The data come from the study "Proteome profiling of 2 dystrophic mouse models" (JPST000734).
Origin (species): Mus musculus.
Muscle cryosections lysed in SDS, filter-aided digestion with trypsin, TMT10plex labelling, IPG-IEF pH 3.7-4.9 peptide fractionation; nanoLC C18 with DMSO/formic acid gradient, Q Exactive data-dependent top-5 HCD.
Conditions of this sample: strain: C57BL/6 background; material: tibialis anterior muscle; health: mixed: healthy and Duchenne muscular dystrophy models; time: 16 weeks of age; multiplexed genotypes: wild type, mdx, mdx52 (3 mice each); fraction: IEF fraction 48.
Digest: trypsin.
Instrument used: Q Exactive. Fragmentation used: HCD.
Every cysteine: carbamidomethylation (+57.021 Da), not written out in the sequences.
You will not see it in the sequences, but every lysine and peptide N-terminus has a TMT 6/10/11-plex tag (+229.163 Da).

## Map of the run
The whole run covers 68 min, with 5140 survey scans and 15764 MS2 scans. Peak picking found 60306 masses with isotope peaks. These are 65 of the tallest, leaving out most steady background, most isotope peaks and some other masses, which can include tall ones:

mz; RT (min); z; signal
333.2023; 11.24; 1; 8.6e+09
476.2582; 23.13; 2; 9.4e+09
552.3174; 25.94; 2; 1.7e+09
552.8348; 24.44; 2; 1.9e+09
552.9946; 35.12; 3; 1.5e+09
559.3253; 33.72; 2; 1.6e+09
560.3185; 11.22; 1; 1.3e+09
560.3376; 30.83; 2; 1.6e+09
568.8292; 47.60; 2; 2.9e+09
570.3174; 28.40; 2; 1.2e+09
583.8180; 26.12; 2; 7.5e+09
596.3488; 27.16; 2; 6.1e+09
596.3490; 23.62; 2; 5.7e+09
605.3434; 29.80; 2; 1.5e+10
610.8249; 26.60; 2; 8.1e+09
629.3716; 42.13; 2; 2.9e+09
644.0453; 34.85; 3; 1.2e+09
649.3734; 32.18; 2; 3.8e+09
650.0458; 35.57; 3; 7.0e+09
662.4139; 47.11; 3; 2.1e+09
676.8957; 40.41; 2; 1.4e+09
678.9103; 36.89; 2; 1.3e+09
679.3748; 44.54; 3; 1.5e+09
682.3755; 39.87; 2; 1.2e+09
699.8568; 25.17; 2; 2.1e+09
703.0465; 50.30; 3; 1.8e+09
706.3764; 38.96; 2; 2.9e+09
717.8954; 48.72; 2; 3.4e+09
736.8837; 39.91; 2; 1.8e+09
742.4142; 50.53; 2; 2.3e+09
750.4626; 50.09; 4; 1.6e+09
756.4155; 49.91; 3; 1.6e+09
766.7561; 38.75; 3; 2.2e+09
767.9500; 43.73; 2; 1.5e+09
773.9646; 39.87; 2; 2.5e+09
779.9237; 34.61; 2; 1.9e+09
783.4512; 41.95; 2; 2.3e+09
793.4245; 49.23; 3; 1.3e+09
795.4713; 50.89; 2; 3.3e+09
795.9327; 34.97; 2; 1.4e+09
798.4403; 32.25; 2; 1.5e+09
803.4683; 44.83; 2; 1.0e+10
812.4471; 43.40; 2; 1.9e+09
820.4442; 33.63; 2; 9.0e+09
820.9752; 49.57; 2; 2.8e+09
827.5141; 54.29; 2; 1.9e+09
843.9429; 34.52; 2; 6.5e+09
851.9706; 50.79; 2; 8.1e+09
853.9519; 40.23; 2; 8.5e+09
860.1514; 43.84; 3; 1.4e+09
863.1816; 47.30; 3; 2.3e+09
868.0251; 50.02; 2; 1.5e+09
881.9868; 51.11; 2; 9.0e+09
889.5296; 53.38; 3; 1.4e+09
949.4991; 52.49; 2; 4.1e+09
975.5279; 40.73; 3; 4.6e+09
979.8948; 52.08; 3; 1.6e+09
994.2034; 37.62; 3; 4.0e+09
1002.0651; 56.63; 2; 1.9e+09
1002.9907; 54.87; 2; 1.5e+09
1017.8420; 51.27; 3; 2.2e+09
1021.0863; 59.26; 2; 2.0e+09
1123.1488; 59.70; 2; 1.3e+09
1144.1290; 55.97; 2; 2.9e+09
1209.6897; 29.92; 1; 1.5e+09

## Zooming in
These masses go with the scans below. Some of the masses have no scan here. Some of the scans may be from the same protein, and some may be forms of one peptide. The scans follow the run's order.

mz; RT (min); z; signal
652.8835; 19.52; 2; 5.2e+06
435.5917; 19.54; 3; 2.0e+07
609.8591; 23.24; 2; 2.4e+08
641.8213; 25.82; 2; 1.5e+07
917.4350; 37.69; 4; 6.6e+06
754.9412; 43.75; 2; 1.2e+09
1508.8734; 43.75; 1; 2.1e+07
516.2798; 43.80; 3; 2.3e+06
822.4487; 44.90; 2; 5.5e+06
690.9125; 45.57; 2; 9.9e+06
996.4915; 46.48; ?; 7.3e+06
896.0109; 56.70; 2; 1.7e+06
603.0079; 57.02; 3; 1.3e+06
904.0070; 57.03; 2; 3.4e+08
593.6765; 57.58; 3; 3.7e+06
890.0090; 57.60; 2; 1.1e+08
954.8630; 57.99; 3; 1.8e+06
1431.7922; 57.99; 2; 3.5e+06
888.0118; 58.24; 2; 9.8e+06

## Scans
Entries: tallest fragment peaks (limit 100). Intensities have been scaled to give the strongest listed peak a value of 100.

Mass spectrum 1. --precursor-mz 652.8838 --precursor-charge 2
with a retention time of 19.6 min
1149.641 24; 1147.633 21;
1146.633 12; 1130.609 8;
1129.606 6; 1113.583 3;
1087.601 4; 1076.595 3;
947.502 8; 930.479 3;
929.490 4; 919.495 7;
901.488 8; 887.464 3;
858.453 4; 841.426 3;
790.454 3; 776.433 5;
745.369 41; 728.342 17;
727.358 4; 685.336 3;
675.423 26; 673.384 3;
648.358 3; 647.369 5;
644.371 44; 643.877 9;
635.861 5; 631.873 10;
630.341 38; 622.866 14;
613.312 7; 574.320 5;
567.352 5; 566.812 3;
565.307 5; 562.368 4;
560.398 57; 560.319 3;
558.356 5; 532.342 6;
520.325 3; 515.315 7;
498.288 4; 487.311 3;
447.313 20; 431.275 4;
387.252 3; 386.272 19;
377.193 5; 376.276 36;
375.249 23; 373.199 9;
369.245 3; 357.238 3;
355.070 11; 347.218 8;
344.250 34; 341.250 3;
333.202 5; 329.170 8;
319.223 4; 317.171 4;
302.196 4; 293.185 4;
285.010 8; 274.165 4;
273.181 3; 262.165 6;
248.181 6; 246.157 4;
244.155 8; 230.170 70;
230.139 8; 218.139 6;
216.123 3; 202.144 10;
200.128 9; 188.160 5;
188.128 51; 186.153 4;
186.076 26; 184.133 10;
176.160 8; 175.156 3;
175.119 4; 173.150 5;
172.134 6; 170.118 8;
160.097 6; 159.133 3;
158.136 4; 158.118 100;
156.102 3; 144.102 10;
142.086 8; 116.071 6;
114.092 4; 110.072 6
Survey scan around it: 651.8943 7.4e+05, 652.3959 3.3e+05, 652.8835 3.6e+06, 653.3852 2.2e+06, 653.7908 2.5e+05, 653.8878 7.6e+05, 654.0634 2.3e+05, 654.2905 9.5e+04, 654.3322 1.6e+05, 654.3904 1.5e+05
Marked peaks: 230.17: cleaved tag, 376.28: y1, 386.27: b1, 447.31: y2, 498.29: b2-NH3, 515.32: b2, 560.40: y3, 613.31: b3-NH3, 630.34: b3, 643.88: parent-H2O²⁺, 644.37: parent-NH3²⁺, 675.42: y4, 727.36: b4-H2O, 728.34: b4-NH3, 745.37: b4, 790.45: y5, 841.43: b5-NH3, 858.45: b5, 901.49: y6-H2O, 919.50: y6, 929.49: b6
Best hit: REDDIAK (prob. 99%)

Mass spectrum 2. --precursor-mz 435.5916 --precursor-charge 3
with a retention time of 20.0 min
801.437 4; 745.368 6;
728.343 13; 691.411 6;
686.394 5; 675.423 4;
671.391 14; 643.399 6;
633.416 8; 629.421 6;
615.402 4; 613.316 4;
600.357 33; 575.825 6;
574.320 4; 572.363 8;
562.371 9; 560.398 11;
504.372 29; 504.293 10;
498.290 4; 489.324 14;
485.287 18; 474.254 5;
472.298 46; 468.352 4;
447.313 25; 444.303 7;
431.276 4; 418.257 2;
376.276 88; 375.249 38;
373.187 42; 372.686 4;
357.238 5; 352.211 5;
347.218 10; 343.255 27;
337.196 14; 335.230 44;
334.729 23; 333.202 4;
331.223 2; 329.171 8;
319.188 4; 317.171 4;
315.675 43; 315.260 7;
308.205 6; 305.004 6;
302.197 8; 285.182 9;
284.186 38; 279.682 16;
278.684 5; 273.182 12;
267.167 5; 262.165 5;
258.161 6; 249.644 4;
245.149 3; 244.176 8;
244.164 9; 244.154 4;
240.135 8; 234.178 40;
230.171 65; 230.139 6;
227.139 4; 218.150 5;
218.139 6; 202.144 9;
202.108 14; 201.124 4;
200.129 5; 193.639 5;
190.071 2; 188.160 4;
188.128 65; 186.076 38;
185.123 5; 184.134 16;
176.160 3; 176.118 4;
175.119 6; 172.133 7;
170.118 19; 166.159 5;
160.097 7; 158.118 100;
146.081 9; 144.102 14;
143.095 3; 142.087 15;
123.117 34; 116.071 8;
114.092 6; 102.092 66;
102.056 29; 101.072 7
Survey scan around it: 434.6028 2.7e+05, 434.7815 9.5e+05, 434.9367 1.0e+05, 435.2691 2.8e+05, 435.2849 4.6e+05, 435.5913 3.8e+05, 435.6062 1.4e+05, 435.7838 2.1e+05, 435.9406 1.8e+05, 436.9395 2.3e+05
The same neutral mass as scan 1, in a different charge state and at about the same time. The peaks in common include that scan's b4, y1, y2, y3 and y4.
Marked peaks: 102.06: Imm-E, 193.64: b1²⁺, 230.17: cleaved tag, 249.64: b2-NH3²⁺, 258.16: b2²⁺, 315.68: b3²⁺, 373.19: b4²⁺, 376.28: y1, 447.31: y2, 498.29: b2-NH3, 560.40: y3, 613.32: b3-NH3, 675.42: y4, 728.34: b4-NH3, 745.37: b4
Best hit: REDDIAK (prob. 98%)

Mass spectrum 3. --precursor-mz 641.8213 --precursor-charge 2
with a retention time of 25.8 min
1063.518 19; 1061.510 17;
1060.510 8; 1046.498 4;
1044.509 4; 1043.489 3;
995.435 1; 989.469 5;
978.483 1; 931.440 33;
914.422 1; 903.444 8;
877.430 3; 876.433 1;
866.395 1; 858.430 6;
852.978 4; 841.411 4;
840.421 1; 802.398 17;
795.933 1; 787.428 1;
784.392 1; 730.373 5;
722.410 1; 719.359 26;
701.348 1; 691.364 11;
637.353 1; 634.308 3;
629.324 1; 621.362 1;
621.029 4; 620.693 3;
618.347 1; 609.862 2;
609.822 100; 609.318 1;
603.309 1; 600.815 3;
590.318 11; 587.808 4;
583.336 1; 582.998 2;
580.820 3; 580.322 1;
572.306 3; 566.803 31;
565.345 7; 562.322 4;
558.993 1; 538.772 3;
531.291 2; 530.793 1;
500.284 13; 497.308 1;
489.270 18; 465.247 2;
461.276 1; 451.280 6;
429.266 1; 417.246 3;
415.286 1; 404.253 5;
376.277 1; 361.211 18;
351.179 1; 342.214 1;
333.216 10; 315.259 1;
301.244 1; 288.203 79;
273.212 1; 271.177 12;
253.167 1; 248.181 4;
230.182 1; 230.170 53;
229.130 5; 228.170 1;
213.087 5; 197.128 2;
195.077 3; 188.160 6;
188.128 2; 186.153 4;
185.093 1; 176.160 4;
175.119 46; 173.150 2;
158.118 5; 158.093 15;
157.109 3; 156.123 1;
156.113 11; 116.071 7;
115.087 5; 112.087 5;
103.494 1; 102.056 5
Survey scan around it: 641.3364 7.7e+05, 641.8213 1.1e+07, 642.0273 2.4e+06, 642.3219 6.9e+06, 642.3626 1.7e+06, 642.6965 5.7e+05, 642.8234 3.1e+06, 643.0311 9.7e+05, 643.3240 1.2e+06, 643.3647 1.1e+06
Marked peaks: 102.06: Imm-E, 112.09: Imm-R-NH3, 157.11: y1-H2O, 158.09: y1-NH3, 175.12: y1, 230.17: cleaved tag, 271.18: y2-NH3, 288.20: y2, 333.22: a1, 361.21: b1, 417.25: y3, 461.28: a2, 489.27: b2, 500.28: y4-CH4SO, 562.32: a3, 572.31: b3-H2O, 590.32: b3, 609.82: parent-CH4SO²⁺, 629.32: y5-CH4SO, 691.36: a4, 701.35: b4-H2O, 719.36: b4, 730.37: y6-CH4SO, 802.40: b5-CH4SO, 858.43: y7-CH4SO, 866.40: b5, 931.44: b6-CH4SO, 995.44: b6
Best hit: MQTEM[+15.9949]ELR (prob. 99%)

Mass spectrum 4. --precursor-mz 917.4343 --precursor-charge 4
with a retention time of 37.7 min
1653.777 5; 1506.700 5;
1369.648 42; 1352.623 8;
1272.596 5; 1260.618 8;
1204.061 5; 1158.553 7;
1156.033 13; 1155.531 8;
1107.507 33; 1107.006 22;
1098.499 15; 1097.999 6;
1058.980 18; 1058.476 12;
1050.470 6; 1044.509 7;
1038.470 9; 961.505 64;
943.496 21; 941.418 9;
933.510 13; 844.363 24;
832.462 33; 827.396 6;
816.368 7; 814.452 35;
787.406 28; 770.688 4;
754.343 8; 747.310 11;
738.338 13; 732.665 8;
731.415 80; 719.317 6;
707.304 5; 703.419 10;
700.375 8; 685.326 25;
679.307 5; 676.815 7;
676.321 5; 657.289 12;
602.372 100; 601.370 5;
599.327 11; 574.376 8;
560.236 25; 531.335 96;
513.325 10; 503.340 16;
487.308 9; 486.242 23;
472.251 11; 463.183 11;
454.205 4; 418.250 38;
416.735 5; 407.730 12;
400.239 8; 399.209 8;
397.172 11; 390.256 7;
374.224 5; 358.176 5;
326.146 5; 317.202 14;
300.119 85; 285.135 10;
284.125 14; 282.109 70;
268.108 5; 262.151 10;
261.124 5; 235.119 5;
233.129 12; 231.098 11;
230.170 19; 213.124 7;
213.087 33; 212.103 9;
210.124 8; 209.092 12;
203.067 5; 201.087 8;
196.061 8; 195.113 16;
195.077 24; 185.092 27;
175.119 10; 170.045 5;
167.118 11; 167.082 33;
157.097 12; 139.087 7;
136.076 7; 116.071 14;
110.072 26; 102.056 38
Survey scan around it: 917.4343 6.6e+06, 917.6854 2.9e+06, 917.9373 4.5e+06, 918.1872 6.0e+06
Marked peaks: 102.06: Imm-E, 110.07: Imm-H, 136.08: Imm-Y, 157.10: internal-PS-CO, 167.08: internal-PS-H2O, 167.12: internal-PP-CO, 175.12: y1, 185.09: internal-PS, 195.11: internal-PP, 201.09: internal-AE, 203.07: internal-SD, 212.10: internal-PN, 213.09: internal-DP, 230.17: cleaved tag, 231.10: internal-ET, 233.13: internal-PY-CO, 235.12: internal-HP, 261.12: internal-PY, 262.15: y2, 282.11: internal-PSD-H2O, 285.14: internal-FH, 300.12: internal-PSD, 317.20: b1, 326.15: internal-PNN, 358.18: internal-PPY, 390.26: a2, 397.17: internal-PSDP, 399.21: y3, 400.24: b2-H2O, 418.25: b2, 454.21: internal-PNNQ, 463.18: internal-PYSD, 486.24: y4, 503.34: a3, 513.33: b3-H2O, 531.34: b3, 560.24: internal-PPYSD, 574.38: a4, 599.33: y5, 602.37: b4, 657.29: internal-PPPYSD, 676.32: y12-H2O²⁺, 676.82: y12-NH3²⁺, 685.33: y12²⁺, 700.38: y6, 703.42: a5, 707.30: internal-PPYSDF, 731.42: b5, 738.34: y19³⁺, 747.31: internal-PYSDFH, 770.69: y20³⁺, 787.41: y7, 814.45: b6-H2O, 827.40: y14²⁺, 832.46: b6, 933.51: a7, 943.50: b7-H2O, 961.51: b7, 1044.51: y9, 1058.48: y18²⁺, 1058.98: y18²⁺ isotope, 1098.00: y19-H2O²⁺, 1098.50: y19-NH3²⁺, 1107.01: y19²⁺, 1107.51: y19²⁺ isotope, 1155.53: y20²⁺, 1156.03: y20²⁺ isotope, 1158.55: y10, 1204.06: y21²⁺, 1260.62: b10, 1272.60: y11, 1352.62: y12-NH3, 1369.65: y12, 1506.70: y13, 1653.78: y14
Best hit: STLAETEPSDPPPPYSDFHPNNQESTLSHSR (prob. 99%)

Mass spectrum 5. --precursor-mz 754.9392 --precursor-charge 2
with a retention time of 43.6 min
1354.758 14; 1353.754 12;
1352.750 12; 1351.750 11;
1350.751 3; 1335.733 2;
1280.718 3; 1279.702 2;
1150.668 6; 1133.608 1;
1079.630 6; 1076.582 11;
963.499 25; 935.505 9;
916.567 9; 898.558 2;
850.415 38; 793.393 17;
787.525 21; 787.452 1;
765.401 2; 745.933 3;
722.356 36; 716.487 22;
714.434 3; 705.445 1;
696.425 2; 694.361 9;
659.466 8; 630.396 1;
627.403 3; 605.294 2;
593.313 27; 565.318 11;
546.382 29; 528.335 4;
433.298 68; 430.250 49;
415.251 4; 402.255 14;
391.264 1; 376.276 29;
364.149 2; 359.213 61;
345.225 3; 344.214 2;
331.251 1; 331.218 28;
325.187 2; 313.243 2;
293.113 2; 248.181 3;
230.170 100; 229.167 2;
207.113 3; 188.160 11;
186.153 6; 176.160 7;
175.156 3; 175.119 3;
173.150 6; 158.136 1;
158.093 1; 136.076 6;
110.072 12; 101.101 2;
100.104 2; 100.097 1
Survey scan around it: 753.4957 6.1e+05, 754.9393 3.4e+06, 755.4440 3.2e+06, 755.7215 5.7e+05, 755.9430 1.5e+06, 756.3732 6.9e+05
Marked peaks: 136.08: Imm-Y, 230.17: cleaved tag, 293.11: internal-YE, 331.22: a1, 359.21: b1, 364.15: internal-AYE, 376.28: y1, 402.26: a2, 430.25: b2, 433.30: y2, 546.38: y3, 565.32: a3, 593.31: b3, 659.47: y4, 694.36: a4, 716.49: y5, 722.36: b4, 745.93: parent-H2O²⁺, 765.40: a5, 787.53: y6, 793.39: b5, 850.42: b6, 898.56: y7-H2O, 916.57: y7, 935.51: a7, 963.50: b7, 1076.58: b8, 1079.63: y8, 1133.61: b9, 1150.67: y9
Best hit: EAYEAGLIGK (prob. 99%)

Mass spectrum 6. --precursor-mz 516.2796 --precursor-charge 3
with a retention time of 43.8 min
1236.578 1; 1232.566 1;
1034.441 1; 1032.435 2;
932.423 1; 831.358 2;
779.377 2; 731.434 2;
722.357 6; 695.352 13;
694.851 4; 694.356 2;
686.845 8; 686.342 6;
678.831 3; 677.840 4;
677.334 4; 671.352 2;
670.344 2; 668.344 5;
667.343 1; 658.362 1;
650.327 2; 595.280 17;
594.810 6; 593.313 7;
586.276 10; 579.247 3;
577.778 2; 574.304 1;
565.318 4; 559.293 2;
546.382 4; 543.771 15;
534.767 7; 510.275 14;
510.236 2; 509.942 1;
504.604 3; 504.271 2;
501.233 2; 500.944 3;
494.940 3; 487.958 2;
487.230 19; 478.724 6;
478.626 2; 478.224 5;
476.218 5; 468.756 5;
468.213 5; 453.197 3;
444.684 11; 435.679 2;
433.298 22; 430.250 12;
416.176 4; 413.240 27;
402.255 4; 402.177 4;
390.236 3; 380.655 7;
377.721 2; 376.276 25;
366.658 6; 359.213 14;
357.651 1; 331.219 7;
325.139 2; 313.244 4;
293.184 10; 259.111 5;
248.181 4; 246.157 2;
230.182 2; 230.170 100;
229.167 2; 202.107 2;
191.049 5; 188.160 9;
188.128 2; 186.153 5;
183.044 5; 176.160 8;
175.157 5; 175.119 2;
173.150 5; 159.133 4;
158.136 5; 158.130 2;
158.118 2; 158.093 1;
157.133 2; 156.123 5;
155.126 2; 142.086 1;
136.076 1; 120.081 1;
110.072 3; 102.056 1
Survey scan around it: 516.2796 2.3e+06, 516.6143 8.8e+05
Marked peaks: nothing assigned
Best hit: no reliable match

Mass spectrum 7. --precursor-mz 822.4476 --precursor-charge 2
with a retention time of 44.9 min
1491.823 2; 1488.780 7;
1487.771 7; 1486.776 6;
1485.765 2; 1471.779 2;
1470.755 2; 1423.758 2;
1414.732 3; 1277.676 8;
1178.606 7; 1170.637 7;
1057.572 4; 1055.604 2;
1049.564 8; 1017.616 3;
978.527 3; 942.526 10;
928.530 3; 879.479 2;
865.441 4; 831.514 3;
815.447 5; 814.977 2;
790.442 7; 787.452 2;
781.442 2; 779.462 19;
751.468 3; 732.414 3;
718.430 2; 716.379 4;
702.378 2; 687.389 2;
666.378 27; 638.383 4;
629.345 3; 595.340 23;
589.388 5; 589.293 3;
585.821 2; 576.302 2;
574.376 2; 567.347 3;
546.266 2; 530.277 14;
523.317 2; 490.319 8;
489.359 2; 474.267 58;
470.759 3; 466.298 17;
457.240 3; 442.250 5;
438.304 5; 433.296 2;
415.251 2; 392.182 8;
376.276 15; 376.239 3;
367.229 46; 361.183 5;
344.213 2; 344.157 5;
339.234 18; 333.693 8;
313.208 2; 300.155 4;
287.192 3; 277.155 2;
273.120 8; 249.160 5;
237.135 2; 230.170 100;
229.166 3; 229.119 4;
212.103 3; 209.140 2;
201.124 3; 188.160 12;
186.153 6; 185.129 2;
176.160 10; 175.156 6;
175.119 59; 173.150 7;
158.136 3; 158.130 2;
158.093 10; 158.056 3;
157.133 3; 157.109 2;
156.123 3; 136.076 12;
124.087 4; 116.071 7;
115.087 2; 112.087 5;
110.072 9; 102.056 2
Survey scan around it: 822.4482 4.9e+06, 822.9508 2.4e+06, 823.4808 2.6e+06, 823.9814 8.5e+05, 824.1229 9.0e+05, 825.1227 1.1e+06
Marked peaks: 102.06: Imm-E, 110.07: Imm-H, 112.09: Imm-R-NH3, 136.08: Imm-Y, 157.11: y1-H2O, 157.13: internal-AI-CO, 158.09: y1-NH3, 175.12: y1, 185.13: internal-AI, 201.12: internal-VE-CO, 229.12: internal-VE, 230.17: cleaved tag, 249.16: internal-IY-CO, 273.12: y2-NH3, 277.16: internal-IY, 300.16: internal-VEA, 339.23: a1, 344.16: y3-NH3, 361.18: y3, 367.23: b1, 392.18: internal-YID, 438.30: a2, 457.24: y4-NH3, 466.30: b2, 474.27: y4, 567.35: a3, 585.82: b8²⁺, 589.29: y5, 595.34: b3, 638.38: a4, 666.38: b4, 702.38: y6, 751.47: a5, 779.46: b5, 865.44: y7, 942.53: b6, 978.53: y8, 1049.56: y9, 1055.60: b7, 1170.64: b8, 1178.61: y10, 1277.68: y11
Best hit: HVEAIYIDIADR (prob. 90%)

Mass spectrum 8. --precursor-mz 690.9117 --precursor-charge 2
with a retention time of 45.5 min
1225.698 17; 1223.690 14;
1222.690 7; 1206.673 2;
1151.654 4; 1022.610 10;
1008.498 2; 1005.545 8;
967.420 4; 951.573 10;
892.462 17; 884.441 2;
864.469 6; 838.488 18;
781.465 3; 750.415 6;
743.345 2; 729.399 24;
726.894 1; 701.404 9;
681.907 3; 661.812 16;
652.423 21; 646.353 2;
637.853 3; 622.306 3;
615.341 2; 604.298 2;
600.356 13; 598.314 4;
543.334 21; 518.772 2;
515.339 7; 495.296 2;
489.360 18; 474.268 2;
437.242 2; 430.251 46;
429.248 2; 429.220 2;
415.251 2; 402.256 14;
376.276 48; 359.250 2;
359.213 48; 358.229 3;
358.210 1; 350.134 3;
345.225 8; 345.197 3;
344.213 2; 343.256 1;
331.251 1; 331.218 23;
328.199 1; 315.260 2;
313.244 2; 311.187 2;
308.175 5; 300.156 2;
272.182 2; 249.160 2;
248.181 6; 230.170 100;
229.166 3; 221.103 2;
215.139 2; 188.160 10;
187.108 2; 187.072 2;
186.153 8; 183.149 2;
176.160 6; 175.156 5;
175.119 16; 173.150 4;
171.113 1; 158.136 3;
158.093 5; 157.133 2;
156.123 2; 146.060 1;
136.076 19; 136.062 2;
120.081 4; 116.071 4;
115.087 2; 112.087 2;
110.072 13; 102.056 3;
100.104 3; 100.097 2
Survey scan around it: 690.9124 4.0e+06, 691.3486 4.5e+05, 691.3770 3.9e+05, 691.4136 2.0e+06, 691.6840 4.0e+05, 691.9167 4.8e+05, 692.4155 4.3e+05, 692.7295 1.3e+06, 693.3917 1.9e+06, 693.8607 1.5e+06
Marked peaks: 102.06: Imm-E, 136.08: Imm-Y, 171.11: internal-LG, 187.07: internal-GE, 230.17: cleaved tag, 300.16: internal-LGE, 331.22: a1, 350.13: internal-GEY, 359.21: b1, 359.25: y1-NH3, 376.28: y1, 402.26: a2, 430.25: b2, 489.36: y2, 515.34: a3, 543.33: b3, 600.36: b4, 652.42: y3, 681.91: parent-H2O²⁺, 701.40: a5, 729.40: b5, 781.47: y4, 838.49: y5, 864.47: a6, 892.46: b6, 951.57: y6, 1005.55: b7, 1022.61: y7
Best hit: EALGEYLK (prob. 99%)

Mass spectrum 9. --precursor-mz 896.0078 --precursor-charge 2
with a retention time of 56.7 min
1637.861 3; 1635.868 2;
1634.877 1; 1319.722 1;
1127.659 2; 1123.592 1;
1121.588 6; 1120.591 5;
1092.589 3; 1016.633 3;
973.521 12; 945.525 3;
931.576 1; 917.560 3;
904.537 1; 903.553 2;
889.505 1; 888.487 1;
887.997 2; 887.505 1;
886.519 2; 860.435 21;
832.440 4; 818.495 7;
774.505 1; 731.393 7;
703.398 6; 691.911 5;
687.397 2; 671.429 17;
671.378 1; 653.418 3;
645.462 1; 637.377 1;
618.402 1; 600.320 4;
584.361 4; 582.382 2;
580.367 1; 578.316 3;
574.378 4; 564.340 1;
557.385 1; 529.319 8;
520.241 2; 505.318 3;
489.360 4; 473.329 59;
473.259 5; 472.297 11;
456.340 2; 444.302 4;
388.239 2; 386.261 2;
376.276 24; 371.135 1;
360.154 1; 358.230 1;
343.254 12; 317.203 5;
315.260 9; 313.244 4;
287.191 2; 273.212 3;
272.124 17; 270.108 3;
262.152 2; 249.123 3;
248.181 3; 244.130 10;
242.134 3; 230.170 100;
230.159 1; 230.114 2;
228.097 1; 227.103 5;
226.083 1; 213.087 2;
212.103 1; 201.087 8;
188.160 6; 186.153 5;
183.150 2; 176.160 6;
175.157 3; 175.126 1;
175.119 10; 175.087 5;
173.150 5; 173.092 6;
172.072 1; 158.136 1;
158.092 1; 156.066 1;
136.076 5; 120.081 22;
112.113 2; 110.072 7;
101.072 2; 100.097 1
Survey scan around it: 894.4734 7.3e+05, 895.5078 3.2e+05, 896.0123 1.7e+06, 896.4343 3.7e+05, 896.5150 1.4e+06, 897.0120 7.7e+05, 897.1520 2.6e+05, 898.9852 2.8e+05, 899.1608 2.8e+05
Marked peaks: 120.08: Imm-F, 230.17: cleaved tag, 315.26: a1, 343.25: b1, 376.28: y1, 444.30: a2, 472.30: b2, 473.33: y2, 529.32: b3, 574.38: y3, 653.42: y4-H2O, 671.43: y4, 703.40: a4, 731.39: b4, 818.50: y5, 832.44: a5, 860.44: b5, 931.58: y6, 945.53: a6, 973.52: b6, 1092.59: a7, 1120.59: b7, 1121.59: b7 isotope, 1319.72: y9
Best hit: LEGW[+15.9949]ELFPTPK (prob. 90%)

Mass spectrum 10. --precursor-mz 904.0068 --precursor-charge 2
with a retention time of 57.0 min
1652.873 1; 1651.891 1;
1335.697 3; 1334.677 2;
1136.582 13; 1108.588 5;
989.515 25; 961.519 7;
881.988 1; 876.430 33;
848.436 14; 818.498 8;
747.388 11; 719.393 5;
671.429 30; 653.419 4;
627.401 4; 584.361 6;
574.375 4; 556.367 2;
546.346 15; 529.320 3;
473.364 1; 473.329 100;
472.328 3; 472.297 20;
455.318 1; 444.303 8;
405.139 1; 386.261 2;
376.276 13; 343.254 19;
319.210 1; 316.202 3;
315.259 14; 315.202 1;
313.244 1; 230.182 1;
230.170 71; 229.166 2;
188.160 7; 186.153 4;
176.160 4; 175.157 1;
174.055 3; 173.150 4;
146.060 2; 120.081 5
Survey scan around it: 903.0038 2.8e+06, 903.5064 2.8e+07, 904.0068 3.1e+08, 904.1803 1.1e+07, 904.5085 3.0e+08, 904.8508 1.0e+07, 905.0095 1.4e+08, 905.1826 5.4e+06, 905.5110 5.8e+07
Relative to scan 9, this peptide measures about 16.00 Da heavier. Recurring here: that scan's b1, b2, b3, y1, y2, y3, y4 and y5. Shifted by that mass: scan 9's b4 to 747.39, b5 to 876.43, b6 to 989.52, b7 to 1136.58.
Marked peaks: 120.08: Imm-F, 230.17: cleaved tag, 315.26: a1, 343.25: b1, 376.28: y1, 405.14: internal-EGW[+31.9898], 444.30: a2, 455.32: y2-H2O, 472.30: b2, 473.33: y2, 529.32: b3, 556.37: y3-H2O, 574.38: y3, 653.42: y4-H2O, 671.43: y4, 719.39: a4, 747.39: b4, 818.50: y5, 848.44: a5, 876.43: b5, 961.52: a6, 989.52: b6, 1108.59: a7, 1136.58: b7, 1334.68: b9
Best hit: LEGW[+31.9898]ELFPTPK (prob. 90%)

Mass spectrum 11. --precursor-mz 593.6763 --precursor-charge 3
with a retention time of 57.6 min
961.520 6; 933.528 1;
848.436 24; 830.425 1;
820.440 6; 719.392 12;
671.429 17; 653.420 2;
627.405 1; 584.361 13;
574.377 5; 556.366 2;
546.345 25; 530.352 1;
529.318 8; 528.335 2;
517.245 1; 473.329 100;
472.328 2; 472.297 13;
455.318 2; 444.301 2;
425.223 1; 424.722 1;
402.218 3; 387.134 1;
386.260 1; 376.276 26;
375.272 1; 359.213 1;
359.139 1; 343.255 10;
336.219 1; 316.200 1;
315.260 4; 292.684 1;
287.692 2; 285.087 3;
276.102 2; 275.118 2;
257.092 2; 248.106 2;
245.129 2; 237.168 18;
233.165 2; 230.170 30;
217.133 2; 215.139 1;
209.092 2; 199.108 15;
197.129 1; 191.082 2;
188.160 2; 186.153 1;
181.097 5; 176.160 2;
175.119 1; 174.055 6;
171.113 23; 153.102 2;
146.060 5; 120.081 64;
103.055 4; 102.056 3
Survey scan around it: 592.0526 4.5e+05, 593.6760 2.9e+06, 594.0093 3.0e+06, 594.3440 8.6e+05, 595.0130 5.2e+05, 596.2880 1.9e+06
Compared with scan 9, the neutral mass is about 11.99 Da lighter. Recurring here: that scan's b1, b2, b3, y1, y2, y3 and y4. Shifted by that mass: that scan's b4 to 719.39, b5 to 848.44, b6 to 961.52.
Marked peaks: 102.06: Imm-E, 120.08: Imm-F, 171.11: internal-PT-CO, 181.10: internal-PT-H2O, 199.11: internal-PT, 217.13: internal-FP-CO, 230.17: cleaved tag, 237.17: y2²⁺, 245.13: internal-FP, 287.69: y3²⁺, 315.26: a1, 336.22: y4²⁺, 343.26: b1, 376.28: y1, 444.30: a2, 455.32: y2-H2O, 472.30: b2, 473.33: y2, 529.32: b3, 556.37: y3-H2O, 574.38: y3, 653.42: y4-H2O, 671.43: y4, 719.39: b4, 820.44: a5, 830.43: b5-H2O, 848.44: b5, 933.53: a6, 961.52: b6
Best hit: LEGW[+3.9949]ELFPTPK (prob. 90%)

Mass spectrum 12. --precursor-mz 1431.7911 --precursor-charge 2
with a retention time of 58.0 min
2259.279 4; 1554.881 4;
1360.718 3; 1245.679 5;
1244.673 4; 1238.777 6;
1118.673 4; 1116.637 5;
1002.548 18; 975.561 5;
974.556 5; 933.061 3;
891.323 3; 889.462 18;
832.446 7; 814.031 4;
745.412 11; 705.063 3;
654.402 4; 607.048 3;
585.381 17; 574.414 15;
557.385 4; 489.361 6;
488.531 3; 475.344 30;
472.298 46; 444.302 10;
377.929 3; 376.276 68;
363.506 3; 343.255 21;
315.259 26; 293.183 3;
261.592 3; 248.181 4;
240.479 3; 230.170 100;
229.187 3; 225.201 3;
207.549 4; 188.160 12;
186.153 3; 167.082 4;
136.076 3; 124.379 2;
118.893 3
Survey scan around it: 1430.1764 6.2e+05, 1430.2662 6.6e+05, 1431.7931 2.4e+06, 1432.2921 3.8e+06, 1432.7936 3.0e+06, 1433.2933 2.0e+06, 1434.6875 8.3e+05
Marked peaks: 230.17: cleaved tag, 315.26: a1, 343.26: b1, 376.28: y1, 444.30: a2, 472.30: b2, 475.34: y2, 557.39: a3, 574.41: y3, 585.38: b3, 745.41: b4, 832.45: b5, 889.46: b6, 974.56: a7, 975.56: a7 isotope, 1002.55: b7, 1118.67: y8, 1244.67: b9, 1245.68: b9 isotope
Best hit: IELCSGLLEGGTTPSM[+15.9949]GVLQVVK (prob. 99%)

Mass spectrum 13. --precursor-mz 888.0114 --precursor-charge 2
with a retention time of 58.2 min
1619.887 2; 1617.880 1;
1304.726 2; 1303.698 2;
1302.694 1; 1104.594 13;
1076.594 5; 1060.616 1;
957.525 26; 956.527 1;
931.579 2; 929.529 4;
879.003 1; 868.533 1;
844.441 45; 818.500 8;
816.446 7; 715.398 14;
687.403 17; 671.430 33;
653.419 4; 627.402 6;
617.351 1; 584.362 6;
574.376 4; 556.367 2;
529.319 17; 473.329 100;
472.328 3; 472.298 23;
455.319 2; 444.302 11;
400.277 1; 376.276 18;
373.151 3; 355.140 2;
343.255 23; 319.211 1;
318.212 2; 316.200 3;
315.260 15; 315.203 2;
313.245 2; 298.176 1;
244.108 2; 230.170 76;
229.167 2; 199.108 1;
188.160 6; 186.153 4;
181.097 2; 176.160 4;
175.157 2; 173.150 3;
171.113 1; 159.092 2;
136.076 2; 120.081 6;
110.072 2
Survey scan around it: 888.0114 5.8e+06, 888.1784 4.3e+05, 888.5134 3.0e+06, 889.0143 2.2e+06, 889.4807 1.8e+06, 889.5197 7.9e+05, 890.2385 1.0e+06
Relative to scan 11, this peptide measures about 4.00 Da lighter. Shared peaks include scan 11's b1, b2, b3, y1, y2, y3 and y4. Moved by the same mass: scan 11's b4 to 715.40, b5 to 844.44, b6 to 957.53.
Marked peaks: 120.08: Imm-F, 159.09: Imm-W, 171.11: internal-PT-CO, 181.10: internal-PT-H2O, 199.11: internal-PT, 230.17: cleaved tag, 244.11: internal-GW, 315.26: a1, 343.26: b1, 355.14: internal-EGW-H2O, 373.15: internal-EGW, 376.28: y1, 444.30: a2, 455.32: y2-H2O, 472.30: b2, 473.33: y2, 529.32: b3, 556.37: y3-H2O, 574.38: y3, 653.42: y4-H2O, 671.43: y4, 687.40: a4, 715.40: b4, 816.45: a5, 818.50: y5, 844.44: b5, 879.00: parent-H2O²⁺, 929.53: a6, 931.58: y6, 957.53: b6, 1060.62: y7, 1076.59: a7, 1104.59: b7, 1302.69: b9
Best hit: LEGWELFPTPK (prob. 99%)

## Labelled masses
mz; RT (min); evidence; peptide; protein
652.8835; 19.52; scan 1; REDDIAK; Xdh
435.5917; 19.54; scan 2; REDDIAK; Xdh
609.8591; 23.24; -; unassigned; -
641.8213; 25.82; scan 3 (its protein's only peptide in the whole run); MQTEM[+15.9949]ELR; Smyd1 (rests on one peptide)
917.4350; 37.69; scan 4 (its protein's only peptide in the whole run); STLAETEPSDPPPPYSDFHPNNQESTLSHSR; Abraxas2 (rests on one peptide)
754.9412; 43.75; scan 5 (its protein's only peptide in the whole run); EAYEAGLIGK; Ndufv1 (rests on one peptide)
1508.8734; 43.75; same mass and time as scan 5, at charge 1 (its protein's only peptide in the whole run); EAYEAGLIGK; Ndufv1 (rests on one peptide)
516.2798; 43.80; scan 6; unassigned; -
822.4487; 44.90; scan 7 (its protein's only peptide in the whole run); HVEAIYIDIADR; Pitpna (rests on one peptide)
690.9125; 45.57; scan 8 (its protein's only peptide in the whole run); EALGEYLK; Ahsa2 (rests on one peptide)
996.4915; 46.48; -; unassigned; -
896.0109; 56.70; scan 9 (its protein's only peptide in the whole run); LEGW[+15.9949]ELFPTPK; Ndufa11 (rests on one peptide)
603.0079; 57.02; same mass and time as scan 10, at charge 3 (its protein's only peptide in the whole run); LEGW[+31.9898]ELFPTPK; Ndufa11 (rests on one peptide)
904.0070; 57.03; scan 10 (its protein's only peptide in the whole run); LEGW[+31.9898]ELFPTPK; Ndufa11 (rests on one peptide)
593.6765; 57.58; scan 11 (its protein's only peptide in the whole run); LEGW[+3.9949]ELFPTPK; Ndufa11 (rests on one peptide)
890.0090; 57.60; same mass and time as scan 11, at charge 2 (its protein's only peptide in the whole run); LEGW[+3.9949]ELFPTPK; Ndufa11 (rests on one peptide)
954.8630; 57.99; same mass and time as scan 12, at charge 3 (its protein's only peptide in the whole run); IELCSGLLEGGTTPSM[+15.9949]GVLQVVK; Cutc (rests on one peptide)
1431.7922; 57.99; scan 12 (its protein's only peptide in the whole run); IELCSGLLEGGTTPSM[+15.9949]GVLQVVK; Cutc (rests on one peptide)
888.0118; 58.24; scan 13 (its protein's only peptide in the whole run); LEGWELFPTPK; Ndufa11 (rests on one peptide)